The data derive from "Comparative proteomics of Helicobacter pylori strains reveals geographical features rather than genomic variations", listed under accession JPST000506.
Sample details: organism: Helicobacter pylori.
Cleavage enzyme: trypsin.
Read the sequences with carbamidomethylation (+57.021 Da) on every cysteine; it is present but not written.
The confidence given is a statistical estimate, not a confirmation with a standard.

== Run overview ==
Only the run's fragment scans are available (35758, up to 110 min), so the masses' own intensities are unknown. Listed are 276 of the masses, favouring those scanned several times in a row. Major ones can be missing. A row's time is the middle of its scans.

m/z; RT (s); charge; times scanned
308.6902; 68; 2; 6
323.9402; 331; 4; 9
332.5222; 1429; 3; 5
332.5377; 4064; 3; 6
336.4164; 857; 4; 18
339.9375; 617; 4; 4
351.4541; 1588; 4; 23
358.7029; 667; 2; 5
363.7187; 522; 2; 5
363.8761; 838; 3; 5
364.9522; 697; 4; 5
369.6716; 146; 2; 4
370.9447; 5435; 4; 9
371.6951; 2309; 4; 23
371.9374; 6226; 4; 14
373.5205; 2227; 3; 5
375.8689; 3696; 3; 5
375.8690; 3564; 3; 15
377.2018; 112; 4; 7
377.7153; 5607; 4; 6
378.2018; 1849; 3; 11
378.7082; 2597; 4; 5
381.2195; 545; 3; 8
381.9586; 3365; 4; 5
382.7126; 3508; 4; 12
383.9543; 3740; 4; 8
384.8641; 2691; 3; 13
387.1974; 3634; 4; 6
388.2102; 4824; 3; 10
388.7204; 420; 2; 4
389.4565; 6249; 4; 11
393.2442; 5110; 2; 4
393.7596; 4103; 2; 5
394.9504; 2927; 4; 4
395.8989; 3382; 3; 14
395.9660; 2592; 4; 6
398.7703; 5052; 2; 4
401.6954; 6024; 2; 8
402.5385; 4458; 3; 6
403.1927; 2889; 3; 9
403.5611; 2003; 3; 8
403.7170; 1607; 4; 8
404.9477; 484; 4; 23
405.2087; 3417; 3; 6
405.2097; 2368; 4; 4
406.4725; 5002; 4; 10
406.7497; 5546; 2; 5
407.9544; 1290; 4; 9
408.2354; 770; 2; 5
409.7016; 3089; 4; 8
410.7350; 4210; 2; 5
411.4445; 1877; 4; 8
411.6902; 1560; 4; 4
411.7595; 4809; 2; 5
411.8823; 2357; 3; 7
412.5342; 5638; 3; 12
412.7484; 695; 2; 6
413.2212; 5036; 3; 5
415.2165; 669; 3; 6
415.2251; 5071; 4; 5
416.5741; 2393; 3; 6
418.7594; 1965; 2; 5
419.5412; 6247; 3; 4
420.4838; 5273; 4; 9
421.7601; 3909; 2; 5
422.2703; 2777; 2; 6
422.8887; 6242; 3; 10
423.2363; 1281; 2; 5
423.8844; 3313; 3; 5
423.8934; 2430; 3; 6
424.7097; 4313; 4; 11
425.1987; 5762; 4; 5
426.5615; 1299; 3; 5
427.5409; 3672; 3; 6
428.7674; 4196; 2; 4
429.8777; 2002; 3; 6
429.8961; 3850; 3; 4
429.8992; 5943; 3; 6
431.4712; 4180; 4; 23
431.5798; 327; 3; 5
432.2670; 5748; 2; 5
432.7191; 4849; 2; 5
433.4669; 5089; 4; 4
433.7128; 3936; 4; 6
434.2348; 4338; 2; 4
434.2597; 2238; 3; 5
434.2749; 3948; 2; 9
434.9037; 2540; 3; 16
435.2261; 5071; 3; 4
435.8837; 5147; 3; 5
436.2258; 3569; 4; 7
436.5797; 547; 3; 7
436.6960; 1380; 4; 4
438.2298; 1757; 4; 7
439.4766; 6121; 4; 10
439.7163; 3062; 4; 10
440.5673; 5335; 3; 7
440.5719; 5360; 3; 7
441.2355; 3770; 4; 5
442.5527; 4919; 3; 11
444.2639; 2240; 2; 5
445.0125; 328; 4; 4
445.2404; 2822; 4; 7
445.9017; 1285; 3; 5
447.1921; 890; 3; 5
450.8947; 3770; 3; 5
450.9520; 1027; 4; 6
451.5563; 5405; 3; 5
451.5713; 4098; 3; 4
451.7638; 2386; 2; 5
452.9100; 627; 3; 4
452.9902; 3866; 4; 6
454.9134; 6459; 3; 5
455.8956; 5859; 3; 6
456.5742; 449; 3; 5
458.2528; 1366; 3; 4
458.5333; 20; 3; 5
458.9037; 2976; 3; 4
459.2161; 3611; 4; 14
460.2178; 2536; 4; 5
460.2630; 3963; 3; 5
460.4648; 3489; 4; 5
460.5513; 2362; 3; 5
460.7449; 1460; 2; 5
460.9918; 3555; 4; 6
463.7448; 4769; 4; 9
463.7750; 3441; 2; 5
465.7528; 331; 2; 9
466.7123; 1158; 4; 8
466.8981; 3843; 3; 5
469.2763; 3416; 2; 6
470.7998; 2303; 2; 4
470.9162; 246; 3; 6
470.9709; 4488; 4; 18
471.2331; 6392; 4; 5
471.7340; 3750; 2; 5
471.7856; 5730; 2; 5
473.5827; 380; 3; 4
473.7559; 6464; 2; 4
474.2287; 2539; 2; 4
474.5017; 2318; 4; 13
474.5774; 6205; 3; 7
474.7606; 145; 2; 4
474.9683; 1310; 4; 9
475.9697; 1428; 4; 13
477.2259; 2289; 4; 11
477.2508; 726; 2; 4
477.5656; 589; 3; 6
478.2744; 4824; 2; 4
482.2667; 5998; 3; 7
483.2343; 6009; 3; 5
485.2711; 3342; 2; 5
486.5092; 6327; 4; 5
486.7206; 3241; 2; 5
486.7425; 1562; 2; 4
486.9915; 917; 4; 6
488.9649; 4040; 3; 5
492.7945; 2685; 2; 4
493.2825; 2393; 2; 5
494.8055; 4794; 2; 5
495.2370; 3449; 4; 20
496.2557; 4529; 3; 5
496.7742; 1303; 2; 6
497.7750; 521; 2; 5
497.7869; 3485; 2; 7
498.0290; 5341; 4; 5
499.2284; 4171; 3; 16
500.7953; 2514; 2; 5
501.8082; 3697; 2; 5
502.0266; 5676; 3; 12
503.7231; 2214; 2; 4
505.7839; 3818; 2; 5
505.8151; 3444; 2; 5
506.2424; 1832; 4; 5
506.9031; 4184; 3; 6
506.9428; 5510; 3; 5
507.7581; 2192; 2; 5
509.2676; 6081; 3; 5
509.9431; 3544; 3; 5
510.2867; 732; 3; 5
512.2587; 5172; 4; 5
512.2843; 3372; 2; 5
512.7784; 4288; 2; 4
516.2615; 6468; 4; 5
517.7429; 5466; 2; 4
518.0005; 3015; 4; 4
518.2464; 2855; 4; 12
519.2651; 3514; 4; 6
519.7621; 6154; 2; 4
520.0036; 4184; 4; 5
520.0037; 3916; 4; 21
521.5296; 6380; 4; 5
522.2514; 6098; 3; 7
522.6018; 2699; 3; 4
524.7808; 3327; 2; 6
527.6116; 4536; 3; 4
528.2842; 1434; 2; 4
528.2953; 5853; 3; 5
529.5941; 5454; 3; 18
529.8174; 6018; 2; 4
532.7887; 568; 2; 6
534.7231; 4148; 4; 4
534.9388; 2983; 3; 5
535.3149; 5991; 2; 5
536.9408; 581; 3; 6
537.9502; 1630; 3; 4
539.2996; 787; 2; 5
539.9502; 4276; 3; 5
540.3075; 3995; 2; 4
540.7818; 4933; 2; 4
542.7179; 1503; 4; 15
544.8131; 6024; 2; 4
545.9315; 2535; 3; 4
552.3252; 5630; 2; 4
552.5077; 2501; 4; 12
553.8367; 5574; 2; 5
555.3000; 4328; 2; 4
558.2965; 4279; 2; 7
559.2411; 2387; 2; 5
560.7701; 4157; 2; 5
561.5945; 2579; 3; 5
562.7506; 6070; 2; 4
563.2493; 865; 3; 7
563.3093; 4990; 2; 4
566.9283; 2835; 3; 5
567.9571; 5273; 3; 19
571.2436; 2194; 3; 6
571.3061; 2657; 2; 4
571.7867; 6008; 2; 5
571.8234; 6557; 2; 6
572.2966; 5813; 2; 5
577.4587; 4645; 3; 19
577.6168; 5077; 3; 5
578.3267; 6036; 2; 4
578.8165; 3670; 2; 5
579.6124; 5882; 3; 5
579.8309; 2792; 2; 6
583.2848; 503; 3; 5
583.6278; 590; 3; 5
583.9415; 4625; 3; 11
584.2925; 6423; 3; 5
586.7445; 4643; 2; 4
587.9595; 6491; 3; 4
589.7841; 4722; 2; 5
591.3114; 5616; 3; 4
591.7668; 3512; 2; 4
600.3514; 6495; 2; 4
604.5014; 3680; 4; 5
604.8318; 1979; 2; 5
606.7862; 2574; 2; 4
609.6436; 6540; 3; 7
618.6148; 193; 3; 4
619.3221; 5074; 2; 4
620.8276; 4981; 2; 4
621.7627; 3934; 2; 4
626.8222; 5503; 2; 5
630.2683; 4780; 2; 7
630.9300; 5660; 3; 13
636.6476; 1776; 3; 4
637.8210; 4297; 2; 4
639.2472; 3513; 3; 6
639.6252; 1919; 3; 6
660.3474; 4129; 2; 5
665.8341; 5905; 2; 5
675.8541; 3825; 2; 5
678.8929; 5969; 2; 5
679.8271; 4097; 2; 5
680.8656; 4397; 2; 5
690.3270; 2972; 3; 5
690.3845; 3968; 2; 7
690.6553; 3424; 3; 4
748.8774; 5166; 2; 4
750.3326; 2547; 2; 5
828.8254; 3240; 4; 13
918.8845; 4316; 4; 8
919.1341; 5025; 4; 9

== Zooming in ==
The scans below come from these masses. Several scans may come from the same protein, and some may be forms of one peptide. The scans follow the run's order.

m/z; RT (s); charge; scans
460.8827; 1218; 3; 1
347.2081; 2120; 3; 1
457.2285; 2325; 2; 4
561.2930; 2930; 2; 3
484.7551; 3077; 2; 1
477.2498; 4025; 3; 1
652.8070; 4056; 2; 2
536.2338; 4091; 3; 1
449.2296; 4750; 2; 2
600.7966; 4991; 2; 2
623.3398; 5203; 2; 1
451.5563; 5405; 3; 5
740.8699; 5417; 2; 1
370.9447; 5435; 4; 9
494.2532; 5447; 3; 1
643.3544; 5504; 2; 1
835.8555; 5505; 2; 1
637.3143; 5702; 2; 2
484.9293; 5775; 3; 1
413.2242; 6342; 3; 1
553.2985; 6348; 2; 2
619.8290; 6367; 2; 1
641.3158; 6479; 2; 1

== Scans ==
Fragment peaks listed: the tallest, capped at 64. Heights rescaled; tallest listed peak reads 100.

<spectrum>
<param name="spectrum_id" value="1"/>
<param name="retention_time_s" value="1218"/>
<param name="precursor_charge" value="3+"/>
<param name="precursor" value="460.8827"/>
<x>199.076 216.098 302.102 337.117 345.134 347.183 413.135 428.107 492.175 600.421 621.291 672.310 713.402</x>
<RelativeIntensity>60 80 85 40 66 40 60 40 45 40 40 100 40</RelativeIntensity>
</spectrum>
Peak identities:
b2+	216.098
b3+	345.134
b4+	492.175
y6-NH3+	672.310
Possible peptides:
  SQEM[+15.9949]ISQGEDIK	probable

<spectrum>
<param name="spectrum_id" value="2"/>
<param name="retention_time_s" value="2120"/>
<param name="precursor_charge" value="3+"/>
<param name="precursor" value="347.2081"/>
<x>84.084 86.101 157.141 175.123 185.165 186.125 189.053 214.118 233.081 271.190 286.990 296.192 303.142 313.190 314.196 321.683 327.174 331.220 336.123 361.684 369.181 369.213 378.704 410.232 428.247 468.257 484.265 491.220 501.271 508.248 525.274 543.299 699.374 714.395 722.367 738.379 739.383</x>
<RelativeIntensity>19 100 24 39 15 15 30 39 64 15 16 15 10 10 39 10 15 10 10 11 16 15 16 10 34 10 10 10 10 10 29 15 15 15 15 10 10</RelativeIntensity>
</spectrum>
Peak identities:
y2-NH3+	314.196
y5++	321.683
y2+	331.220
y6++	378.704
y7++	428.247
y4+	543.299
y6-NH3+	739.383
Possible peptides:
  AIVNVPDRR	secure

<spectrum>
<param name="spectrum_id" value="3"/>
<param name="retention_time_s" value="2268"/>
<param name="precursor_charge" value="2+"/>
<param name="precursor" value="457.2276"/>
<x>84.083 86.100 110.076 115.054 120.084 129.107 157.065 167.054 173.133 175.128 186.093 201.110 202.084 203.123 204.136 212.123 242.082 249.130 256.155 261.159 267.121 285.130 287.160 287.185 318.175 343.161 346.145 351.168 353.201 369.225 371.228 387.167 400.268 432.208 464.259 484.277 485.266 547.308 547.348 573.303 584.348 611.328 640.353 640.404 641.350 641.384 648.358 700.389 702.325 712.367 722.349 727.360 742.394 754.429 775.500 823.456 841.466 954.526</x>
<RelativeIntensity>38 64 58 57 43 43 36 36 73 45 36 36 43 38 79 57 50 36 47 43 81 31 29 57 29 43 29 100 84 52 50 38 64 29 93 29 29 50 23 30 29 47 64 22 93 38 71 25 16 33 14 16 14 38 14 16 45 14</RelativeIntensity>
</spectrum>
Peak identities:
immonium F	120.084
b2+	202.084
y2+	204.136
y3+	351.168
y4+	464.259
y5+	611.328
y6+	712.367
Possible peptides:
  SNTFLM[+15.9949]GK	secure

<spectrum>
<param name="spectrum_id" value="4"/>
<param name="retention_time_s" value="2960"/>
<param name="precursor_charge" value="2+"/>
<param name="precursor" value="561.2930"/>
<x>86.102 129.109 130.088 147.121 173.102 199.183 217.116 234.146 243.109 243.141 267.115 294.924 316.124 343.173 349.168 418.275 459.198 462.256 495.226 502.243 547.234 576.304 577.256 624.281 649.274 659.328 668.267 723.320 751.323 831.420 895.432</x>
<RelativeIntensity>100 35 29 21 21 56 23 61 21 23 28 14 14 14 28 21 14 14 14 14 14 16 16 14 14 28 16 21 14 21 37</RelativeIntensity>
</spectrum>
Peak identities:
y1-NH3+	130.088
a2+	199.183
y2-NH3+	217.116
y2+	234.146
y3+	349.168
y4+	462.256
y5+	576.304
y6+	723.320
y8-CH4SO+	831.420
y8+	895.432
Possible peptides:
  IITAM[+15.9949]NLDSK	secure

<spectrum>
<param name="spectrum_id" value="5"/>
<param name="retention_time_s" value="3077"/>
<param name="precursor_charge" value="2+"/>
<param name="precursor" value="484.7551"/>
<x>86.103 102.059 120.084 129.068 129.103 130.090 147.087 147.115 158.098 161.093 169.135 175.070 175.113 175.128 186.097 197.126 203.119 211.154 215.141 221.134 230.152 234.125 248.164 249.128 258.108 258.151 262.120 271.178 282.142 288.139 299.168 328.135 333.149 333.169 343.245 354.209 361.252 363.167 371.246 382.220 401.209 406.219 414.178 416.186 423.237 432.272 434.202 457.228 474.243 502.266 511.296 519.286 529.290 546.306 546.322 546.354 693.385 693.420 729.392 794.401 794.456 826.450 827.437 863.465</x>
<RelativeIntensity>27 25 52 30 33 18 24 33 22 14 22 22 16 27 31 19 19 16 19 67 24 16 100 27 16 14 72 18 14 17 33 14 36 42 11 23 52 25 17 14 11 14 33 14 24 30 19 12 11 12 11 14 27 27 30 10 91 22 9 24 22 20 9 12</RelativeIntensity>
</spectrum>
Peak identities:
immonium F	120.084
y1-H2O+	129.103
y1-NH3+	130.090
y1+	147.115
b2+	175.070
y2-H2O+	230.152
y2+	248.164
b3-H2O+	258.108
y3-H2O+	343.245
y3+	361.252
y5-NH3+	529.290
y5+	546.322
y6+	693.385
y7+	794.456
y8-H2O+	863.465
Possible peptides:
  SSTFNALTK	secure

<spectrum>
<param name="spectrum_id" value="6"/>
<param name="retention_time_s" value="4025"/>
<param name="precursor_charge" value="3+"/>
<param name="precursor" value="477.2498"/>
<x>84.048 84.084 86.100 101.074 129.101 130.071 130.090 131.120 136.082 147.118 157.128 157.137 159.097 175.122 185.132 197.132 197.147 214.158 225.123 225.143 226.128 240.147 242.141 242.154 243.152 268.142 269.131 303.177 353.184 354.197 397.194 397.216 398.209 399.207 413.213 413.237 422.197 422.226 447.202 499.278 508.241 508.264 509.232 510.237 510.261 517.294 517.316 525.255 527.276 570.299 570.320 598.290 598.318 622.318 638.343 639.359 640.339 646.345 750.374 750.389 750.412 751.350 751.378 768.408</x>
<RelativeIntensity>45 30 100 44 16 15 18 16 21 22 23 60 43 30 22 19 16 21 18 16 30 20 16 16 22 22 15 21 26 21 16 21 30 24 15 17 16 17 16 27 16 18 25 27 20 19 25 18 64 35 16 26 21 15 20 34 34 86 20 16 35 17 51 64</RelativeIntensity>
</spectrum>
Peak identities:
immonium L/I	86.100
immonium Q	101.074
y1+	175.122
b2-NH3+	268.142
y2+	303.177
b3+	413.237
a4+	499.278
b4-NH3+	510.237
y4+	517.316
b4+	527.276
a5+	570.320
b5+	598.318
y5+	646.345
Possible peptides:
  RQQNAWETIQR	secure

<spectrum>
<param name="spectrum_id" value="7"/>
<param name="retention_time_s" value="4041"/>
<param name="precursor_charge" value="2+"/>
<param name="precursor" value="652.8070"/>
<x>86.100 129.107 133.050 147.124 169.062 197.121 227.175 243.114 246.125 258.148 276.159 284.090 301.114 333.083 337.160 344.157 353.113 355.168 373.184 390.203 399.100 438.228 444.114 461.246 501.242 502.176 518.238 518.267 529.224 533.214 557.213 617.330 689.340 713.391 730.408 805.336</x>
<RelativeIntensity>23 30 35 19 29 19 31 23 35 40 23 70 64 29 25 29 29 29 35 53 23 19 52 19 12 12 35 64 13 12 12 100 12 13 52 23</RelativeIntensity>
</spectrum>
Peak identities:
immonium L/I	86.100
b2-H2O+	169.062
int GAN	243.114
y2-H2O+	258.148
y2+	276.159
b3-H2O+	284.090
y3+	390.203
b4-H2O+	444.114
y4+	461.246
y5-NH3+	501.242
y5+	518.267
b5-H2O+	557.213
y6+	617.330
y7-NH3+	713.391
y7+	730.408
Possible peptides:
  EGDCLIVGANEK	probable

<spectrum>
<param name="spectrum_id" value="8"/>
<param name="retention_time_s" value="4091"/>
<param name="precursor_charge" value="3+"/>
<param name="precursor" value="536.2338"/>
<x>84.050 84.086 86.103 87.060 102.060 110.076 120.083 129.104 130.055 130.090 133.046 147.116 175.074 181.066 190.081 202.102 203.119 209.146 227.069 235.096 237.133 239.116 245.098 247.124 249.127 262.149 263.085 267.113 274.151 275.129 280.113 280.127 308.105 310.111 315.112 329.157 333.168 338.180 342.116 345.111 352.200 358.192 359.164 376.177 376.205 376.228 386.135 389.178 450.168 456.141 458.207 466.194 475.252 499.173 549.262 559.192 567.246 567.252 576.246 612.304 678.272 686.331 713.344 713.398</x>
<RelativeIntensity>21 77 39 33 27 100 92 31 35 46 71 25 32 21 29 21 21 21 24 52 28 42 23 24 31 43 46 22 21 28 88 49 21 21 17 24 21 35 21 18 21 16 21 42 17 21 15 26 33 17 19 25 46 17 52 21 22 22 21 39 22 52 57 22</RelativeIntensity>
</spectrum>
Peak identities:
immonium F	120.083
a2+	280.113
b2+	308.105
y3+	376.177
y4+	475.252
y5+	612.304
y6+	713.344
Possible peptides:
  CFEDDNITHVNDK	probable

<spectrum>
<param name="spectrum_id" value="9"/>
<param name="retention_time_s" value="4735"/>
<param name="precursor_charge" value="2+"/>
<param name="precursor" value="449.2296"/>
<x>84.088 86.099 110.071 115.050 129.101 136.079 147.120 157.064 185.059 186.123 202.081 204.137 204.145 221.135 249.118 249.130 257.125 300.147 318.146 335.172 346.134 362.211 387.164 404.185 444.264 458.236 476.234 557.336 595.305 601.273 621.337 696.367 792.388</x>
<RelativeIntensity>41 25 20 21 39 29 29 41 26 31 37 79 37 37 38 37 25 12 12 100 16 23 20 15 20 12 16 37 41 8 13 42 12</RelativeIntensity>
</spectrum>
Against scan 3, the neutral mass is about 16.00 Da lighter. Shared peaks include scan 3's b2+ and y2+. Moved by the same mass: scan 3's y3+ to 335.172, y6+ to 696.367.
Peak identities:
immonium L/I	86.099
y1-H2O+	129.101
b2-NH3+	185.059
y2-H2O+	186.123
b2+	202.081
y2+	204.137
y3-NH3+	318.146
y3+	335.172
y6+	696.367
Possible peptides:
  SNTFLMGK	probable

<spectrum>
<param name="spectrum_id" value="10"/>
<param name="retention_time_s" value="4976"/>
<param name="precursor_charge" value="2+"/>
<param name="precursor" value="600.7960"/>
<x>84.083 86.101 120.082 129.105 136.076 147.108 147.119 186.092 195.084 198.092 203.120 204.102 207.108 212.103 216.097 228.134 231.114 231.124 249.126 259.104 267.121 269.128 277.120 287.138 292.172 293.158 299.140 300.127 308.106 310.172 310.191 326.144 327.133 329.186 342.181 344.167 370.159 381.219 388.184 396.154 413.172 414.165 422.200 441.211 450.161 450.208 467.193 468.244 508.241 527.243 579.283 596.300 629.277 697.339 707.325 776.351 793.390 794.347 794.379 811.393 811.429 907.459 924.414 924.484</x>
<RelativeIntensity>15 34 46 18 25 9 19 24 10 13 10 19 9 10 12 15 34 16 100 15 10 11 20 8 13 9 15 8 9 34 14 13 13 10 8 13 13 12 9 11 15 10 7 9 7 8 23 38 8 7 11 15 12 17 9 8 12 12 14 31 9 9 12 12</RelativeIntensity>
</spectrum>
Peak identities:
immonium F	120.082
immonium Y	136.076
int NT	216.097
int LN	228.134
a2+	249.126
b2-H2O+	259.104
b2+	277.120
y2+	310.172
y3+	381.219
int TQSA	388.184
y4+	468.244
y5-NH3+	579.283
y5+	596.300
y6+	697.339
y7-H2O+	793.390
y7-NH3+	794.379
y7+	811.393
y8-NH3+	907.459
y8+	924.484
Possible peptides:
  EFLNTQSAYK	secure

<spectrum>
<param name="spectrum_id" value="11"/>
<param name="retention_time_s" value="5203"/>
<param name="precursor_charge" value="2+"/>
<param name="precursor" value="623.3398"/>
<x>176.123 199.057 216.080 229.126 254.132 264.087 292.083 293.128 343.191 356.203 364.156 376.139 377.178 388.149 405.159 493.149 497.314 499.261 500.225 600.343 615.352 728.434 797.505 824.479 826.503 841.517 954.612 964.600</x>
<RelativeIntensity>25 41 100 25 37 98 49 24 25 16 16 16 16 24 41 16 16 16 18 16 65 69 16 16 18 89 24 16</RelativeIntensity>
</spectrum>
Peak identities:
b3+	405.159
int LLNR	497.314
y5+	615.352
y6+	728.434
y7+	841.517
Possible peptides:
  CMILLNRPTK	probable

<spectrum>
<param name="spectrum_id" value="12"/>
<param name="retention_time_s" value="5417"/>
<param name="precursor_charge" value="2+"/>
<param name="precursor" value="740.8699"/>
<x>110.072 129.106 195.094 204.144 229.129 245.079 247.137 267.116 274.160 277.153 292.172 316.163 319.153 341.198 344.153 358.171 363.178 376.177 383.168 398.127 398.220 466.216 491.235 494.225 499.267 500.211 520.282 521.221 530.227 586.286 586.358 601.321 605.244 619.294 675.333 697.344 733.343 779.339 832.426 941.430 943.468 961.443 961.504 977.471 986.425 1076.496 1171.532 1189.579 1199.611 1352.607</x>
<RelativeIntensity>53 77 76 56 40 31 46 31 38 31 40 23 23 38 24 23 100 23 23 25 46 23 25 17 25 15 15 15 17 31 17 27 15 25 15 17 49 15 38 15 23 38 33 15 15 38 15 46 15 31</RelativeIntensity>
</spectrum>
Peak identities:
immonium H	110.072
b2-H2O+	274.160
y3+	341.198
int STGH	383.168
y4+	398.220
y5+	499.267
b4+	520.282
y6+	586.286
y8+	832.426
y9-H2O+	943.468
y10+	1076.496
y11+	1189.579
Possible peptides:
  KYIDEVFSTGHGK	probable
  KYIDEVFTSGHGK	outside chance
Different peptides fit this precursor.

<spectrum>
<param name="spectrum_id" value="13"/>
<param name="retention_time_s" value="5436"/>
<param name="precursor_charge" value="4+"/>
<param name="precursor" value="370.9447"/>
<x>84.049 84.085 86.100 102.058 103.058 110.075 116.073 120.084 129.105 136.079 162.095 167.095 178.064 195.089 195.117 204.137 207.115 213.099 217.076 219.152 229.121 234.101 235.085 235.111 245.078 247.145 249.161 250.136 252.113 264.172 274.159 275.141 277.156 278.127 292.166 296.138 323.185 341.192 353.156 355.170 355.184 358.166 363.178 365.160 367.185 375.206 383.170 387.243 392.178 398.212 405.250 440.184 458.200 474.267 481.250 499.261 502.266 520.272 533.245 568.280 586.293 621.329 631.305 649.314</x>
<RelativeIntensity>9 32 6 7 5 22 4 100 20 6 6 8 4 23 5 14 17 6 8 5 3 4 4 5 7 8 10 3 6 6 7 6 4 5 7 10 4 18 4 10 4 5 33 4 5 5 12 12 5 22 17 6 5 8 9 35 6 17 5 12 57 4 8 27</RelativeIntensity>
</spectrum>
Same neutral mass as scan 12, at another charge and at about the same time. The peaks in common include scan 12's b4+, y3+, y4+, y5+ and y6+.
Peak identities:
immonium F	120.084
y5+++	167.095
int GH	195.089
y2+	204.137
int DE	245.078
int VF	247.145
int YI-CO	249.161
y5++	250.136
a2+	264.172
b2-H2O+	274.159
b2-NH3+	275.141
int YI	277.156
b2+	292.166
int TGH	296.138
y3-H2O+	323.185
y3+	341.192
int TGHG	353.156
y7++	367.185
int STGH	383.170
b3-H2O+	387.243
int YID	392.178
y4+	398.212
b3+	405.250
y9++	481.250
y5+	499.261
b4-H2O+	502.266
b4+	520.272
y6-H2O+	568.280
y6+	586.293
b5-H2O+	631.305
b5+	649.314
Possible peptides:
  KYIDEVFSTGHGK	secure

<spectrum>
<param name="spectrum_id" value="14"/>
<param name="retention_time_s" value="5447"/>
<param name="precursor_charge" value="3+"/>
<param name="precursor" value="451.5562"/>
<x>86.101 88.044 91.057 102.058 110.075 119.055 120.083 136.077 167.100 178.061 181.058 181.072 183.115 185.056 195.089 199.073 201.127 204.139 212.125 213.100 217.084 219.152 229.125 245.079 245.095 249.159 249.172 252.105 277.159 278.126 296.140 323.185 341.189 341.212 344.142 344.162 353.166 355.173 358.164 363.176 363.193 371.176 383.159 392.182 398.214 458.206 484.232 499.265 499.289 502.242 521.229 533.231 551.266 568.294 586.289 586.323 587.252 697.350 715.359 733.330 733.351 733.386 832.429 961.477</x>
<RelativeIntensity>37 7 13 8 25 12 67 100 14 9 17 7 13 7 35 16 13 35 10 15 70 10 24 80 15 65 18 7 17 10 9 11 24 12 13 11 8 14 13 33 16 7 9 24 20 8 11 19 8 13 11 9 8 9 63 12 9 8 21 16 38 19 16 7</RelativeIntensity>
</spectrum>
Compared with scan 12, the neutral mass is about 128.08 Da lighter. Recurring here: scan 12's y3+, y4+, y5+, y6+ and y8+.
Peak identities:
immonium F	120.083
immonium Y	136.077
a2+	249.159
b2+	277.159
y3-H2O+	323.185
y3+	341.189
int DEV	344.142
b3+	392.182
y4+	398.214
y5+	499.265
b4+	521.229
y6-H2O+	568.294
y6+	586.289
y7-H2O+	715.359
y7+	733.351
y8+	832.429
y9+	961.477
Possible peptides:
  YIDEVFSTGHGK	probable

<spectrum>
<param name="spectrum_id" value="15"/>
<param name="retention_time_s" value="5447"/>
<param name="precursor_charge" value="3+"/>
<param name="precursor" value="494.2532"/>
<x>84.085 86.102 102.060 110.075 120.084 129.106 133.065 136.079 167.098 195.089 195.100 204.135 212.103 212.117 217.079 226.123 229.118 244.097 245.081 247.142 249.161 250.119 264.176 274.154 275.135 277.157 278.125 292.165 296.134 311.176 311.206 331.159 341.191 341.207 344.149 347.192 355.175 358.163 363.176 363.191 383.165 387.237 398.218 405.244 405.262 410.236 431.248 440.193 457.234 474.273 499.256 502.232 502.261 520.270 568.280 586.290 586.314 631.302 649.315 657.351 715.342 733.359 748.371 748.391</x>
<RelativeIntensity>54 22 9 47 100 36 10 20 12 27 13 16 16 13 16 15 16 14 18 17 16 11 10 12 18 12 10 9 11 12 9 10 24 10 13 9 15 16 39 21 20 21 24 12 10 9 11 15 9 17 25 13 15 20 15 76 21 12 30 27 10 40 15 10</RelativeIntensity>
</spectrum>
The same neutral mass as scan 13, in a different charge state and at about the same time. Recurring here: that scan's b3+, b4+, b5+, y2+, y3+, y4+, y5+ and y6+.
Peak identities:
immonium Y	136.079
y2+	204.135
a2+	264.176
b2-H2O+	274.154
b2-NH3+	275.135
int TGH-H2O	278.125
b2+	292.165
int TGH	296.134
y3+	341.191
int STGH	383.165
b3-H2O+	387.237
y4+	398.218
b3+	405.244
y5+	499.256
b4-H2O+	502.261
b4+	520.270
y6-H2O+	568.280
y6+	586.290
b5-H2O+	631.302
b5+	649.315
y7-H2O+	715.342
y7+	733.359
b6+	748.391
Possible peptides:
  KYIDEVFSTGHGK	probable

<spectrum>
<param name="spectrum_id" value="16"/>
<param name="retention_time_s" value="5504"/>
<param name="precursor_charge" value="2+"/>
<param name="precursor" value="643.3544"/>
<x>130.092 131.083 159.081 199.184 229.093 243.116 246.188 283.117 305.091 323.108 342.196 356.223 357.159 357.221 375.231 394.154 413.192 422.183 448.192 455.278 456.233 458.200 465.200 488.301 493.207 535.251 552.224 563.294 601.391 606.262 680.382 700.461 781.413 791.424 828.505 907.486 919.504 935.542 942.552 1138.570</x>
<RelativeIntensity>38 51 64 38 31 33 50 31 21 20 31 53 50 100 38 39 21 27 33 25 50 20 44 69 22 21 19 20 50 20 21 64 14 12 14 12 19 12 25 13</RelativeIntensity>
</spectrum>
Peak identities:
a2+	131.083
y3+	375.231
b5+	458.200
y4+	488.301
y5+	601.391
y6+	700.461
y7+	828.505
y8+	942.552
Possible peptides:
  SAANNQVLIEVK	secure

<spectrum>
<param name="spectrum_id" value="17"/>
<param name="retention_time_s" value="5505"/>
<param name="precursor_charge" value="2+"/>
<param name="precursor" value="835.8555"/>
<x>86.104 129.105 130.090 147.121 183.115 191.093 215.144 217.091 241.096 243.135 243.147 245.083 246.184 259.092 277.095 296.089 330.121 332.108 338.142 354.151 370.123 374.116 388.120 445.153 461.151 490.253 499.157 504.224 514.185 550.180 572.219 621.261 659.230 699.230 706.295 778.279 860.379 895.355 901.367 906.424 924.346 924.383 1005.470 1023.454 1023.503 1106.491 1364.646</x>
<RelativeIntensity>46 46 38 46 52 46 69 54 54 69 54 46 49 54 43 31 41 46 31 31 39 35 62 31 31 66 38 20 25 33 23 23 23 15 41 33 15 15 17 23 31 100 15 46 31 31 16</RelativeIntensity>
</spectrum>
Peak identities:
b2+	243.135
y2+	246.184
int SED	332.108
int SEDE	461.151
y4+	490.253
y12-NH3++	706.295
y8+	924.383
y9-H2O+	1005.470
y9+	1023.454
Possible peptides:
  LEEEM[+15.9949]VSMSEDEVK	probable

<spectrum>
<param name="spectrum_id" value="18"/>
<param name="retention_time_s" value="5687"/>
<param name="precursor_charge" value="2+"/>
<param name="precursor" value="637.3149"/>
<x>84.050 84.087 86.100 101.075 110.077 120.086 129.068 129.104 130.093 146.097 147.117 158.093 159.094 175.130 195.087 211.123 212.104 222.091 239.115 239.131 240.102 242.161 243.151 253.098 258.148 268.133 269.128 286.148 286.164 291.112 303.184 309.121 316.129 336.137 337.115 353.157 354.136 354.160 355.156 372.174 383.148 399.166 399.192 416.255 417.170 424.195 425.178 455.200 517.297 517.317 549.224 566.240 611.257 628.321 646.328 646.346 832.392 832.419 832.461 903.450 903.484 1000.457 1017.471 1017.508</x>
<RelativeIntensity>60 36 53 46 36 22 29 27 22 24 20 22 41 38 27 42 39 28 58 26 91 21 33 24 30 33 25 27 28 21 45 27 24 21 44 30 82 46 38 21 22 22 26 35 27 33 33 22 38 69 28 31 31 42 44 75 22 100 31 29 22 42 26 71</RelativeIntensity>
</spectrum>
Peak identities:
y1-NH3+	158.093
immonium W	159.094
b2-H2O+	239.115
b2-NH3+	240.102
y2-NH3+	286.148
b3-H2O+	353.157
b3-NH3+	354.136
y3+	416.255
b4-H2O+	424.195
b4-NH3+	425.178
y4+	517.317
b5-NH3+	611.257
precursor-H2O++	628.321
y5+	646.346
y6+	832.419
y7+	903.484
y8+	1017.508
Possible peptides:
  QQNAWETIQR	secure

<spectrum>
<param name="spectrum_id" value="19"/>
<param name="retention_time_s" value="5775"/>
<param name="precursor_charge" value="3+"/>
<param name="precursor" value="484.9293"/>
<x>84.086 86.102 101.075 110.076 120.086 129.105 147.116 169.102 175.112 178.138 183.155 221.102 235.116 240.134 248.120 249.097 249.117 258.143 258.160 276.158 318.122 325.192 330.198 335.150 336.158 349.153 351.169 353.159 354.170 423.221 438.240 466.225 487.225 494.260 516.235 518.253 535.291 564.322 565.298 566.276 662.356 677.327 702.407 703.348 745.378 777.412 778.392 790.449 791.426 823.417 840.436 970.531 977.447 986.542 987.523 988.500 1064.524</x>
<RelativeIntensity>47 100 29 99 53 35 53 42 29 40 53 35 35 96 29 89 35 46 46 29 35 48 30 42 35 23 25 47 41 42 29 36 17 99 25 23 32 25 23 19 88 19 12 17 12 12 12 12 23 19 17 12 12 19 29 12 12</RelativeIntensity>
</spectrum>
Peak identities:
y2-H2O+	258.143
y2+	276.158
y3+	423.221
y4+	494.260
y5+	565.298
y6+	662.356
y9+	987.523
Possible peptides:
  LSQHPLDPAAFEK	favoured
  LSQHPLNPAAFEK as its M+1 isotope	outside chance
Different peptides fit this precursor.

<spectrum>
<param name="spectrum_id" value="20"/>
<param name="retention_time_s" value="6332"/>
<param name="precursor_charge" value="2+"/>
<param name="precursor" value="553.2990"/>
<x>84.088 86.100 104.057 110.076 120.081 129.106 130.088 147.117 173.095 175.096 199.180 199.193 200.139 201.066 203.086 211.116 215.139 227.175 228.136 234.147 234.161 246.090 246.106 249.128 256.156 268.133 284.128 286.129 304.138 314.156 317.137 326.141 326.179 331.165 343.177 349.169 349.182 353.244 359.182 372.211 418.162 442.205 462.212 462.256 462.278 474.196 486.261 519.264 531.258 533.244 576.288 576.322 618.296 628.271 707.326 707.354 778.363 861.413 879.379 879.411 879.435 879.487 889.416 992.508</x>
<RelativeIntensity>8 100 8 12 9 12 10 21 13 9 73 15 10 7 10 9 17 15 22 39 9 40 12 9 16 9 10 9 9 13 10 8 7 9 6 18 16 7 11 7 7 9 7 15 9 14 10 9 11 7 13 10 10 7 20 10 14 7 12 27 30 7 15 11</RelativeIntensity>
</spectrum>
Against scan 4, the neutral mass is about 15.99 Da lighter. Shared peaks include scan 4's y2+, y3+ and y4+. Moved by the same mass: that scan's y6+ to 707.326, y8+ to 879.435.
Peak identities:
y1-NH3+	130.088
a2+	199.180
b2+	227.175
y2+	234.147
y3-H2O+	331.165
y3+	349.169
y4+	462.256
y5+	576.288
y6+	707.326
y7+	778.363
y8-H2O+	861.413
y8+	879.435
y9+	992.508
Possible peptides:
  IITAMNLDSK	secure

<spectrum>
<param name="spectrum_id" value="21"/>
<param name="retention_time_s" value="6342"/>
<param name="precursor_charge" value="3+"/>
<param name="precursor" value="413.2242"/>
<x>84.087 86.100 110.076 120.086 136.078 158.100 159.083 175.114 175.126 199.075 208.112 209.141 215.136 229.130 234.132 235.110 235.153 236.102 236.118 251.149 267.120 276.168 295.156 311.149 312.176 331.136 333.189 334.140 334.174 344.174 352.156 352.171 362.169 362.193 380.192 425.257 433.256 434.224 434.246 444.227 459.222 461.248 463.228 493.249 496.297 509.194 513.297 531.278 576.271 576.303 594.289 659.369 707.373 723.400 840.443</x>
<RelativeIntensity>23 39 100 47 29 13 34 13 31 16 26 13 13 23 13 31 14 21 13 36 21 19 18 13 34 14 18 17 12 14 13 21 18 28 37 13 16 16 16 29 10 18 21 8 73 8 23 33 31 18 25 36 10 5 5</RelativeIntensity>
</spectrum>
Peak identities:
a2+	215.136
y2-NH3+	229.130
y3+	333.189
b3+	380.192
b4-H2O+	461.248
b5-H2O+	576.271
b5+	594.289
b6+	707.373
Possible peptides:
  EIHVDLPTSAR	probable

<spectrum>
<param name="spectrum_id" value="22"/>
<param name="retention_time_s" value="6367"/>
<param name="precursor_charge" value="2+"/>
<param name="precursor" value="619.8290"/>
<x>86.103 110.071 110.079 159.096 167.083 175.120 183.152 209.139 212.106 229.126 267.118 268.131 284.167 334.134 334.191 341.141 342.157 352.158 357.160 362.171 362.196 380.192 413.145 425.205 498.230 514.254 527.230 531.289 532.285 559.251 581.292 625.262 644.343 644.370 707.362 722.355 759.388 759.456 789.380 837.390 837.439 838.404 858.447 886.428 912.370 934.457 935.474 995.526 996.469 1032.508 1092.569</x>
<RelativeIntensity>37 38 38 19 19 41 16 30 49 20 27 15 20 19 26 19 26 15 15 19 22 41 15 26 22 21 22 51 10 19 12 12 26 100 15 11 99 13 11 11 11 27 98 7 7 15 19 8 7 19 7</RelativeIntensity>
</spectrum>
Peak identities:
immonium H	110.071
y1+	175.120
y2-NH3+	229.126
int HVD	352.158
b3+	380.192
y5-NH3+	514.254
y5+	531.289
b10++	532.285
y6+	644.370
b6+	707.362
y7+	759.388
y9+	995.526
Possible peptides:
  EIHVDLPTSAR as its M+1 isotope	secure

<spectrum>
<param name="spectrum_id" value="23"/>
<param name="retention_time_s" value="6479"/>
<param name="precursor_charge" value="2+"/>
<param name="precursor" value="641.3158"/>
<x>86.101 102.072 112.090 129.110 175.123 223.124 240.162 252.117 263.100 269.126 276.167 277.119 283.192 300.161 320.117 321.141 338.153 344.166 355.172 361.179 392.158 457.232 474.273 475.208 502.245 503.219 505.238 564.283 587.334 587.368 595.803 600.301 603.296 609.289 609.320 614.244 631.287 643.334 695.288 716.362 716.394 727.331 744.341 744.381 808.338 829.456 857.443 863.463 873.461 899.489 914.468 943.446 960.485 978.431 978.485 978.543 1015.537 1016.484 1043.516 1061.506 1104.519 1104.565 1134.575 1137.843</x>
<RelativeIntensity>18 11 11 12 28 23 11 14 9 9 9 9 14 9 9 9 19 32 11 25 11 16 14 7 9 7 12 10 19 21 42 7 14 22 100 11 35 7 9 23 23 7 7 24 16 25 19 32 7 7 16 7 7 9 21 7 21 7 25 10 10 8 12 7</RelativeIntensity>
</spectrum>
Peak identities:
b3-CH4SO+	355.172
y3+	361.179
y4-NH3+	457.232
y4+	474.273
b4-CH4SO+	502.245
precursor-CH4SO++	609.320
b5-CH4SO+	631.287
b5+	695.288
y6+	716.394
y7+	863.463
b8-CH4SO+	914.468
y8-H2O+	960.485
b8+	978.485
b9-CH4SO+	1043.516
y9+	1134.575
Possible peptides:
  M[+15.9949]RDFELIGER	secure

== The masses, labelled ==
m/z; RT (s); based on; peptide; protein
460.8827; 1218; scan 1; SQEM[+15.9949]ISQGEDIK; Methyl-accepting chemotaxis protein (TlpA) (A0A6F8EBP9)
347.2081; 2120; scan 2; AIVNVPDRR; ychF
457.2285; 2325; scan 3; SNTFLM[+15.9949]GK; Methyl-accepting chemotaxis protein (TlpA) (A0A6F8EBP9)
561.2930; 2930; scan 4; IITAM[+15.9949]NLDSK; Methyl-accepting chemotaxis protein (TlpA) (A0A6F8EBP9)
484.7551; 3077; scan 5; SSTFNALTK; ychF
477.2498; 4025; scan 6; RQQNAWETIQR; Carbon-nitrogen hydrolase (A0AAE7AQM9)
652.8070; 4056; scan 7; EGDCLIVGANEK; proS
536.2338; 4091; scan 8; CFEDDNITHVNDK; ychF (or a close relative)
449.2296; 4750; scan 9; SNTFLMGK; Methyl-accepting chemotaxis protein (TlpA) (A0A6F8EBP9)
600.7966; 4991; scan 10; EFLNTQSAYK; proS
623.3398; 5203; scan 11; CMILLNRPTK; ABC transporter ATP-binding protein (A0ABD7CF21)
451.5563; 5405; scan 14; YIDEVFSTGHGK; a variant or close relative of NAD(P)H-dependent oxidoreductase (A0A5M8VN75)
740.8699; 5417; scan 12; KYIDEVFSTGHGK; a variant or close relative of NAD(P)H-dependent oxidoreductase (A0A5M8VN75)
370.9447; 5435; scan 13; KYIDEVFSTGHGK; a variant or close relative of NAD(P)H-dependent oxidoreductase (A0A5M8VN75)
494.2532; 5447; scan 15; KYIDEVFSTGHGK; a variant or close relative of NAD(P)H-dependent oxidoreductase (A0A5M8VN75)
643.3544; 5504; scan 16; SAANNQVLIEVK; ABC transporter ATP-binding protein (A0ABD7CF21)
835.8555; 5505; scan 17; LEEEM[+15.9949]VSMSEDEVK; ychF
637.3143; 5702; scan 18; QQNAWETIQR; Carbon-nitrogen hydrolase (A0AAE7AQM9)
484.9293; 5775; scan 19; LSQHPLDPAAFEK (uncertain); AMIN domain-containing protein (A0A7K1NY26) (or a close relative), if the peptide is right
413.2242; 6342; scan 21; EIHVDLPTSAR; AMIN domain-containing protein (A0A7K1NY26)
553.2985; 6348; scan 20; IITAMNLDSK; Methyl-accepting chemotaxis protein (TlpA) (A0A6F8EBP9)
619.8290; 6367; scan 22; EIHVDLPTSAR as its M+1 isotope; AMIN domain-containing protein (A0A7K1NY26)
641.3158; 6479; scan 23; M[+15.9949]RDFELIGER; proS

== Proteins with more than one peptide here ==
- Scans 1, 3, 4, 9 and 20: 3 peptides of Methyl-accepting chemotaxis protein (TlpA) (A0A6F8EBP9). These scans cover residues 53-62, 138-145 and 474-485 of its 612 residues.
- Scans 2, 5, 8 and 17: 4 peptides of Ribosome-binding ATPase YchF (ychF, A0A1Q9J8R5). These scans cover residues 16-24, 43-51, 107-119 and 243-256 of its 366 residues. 1 of the peptides could also come from a close relative.
- Scans 6 and 18: 2 peptides of Carbon-nitrogen hydrolase (HK440_03815, A0AAE7AQM9). These scans cover residues 191-201 of its 293 residues.
- Scans 7, 10 and 23: 3 peptides of Proline--tRNA ligase (proS, A0A496JFF8). These scans cover residues 173-182, 361-372 and 524-533 of its 577 residues.
- Scans 11 and 16: 2 peptides of ABC transporter ATP-binding protein (HGK51_07090, A0ABD7CF21). These scans cover residues 2-13 and 54-63 of its 261 residues.
- Scans 12, 13, 14 and 15: 2 peptides of NAD(P)H-dependent oxidoreductase (F7218_07480, A0A5M8VN75) or of its close relatives.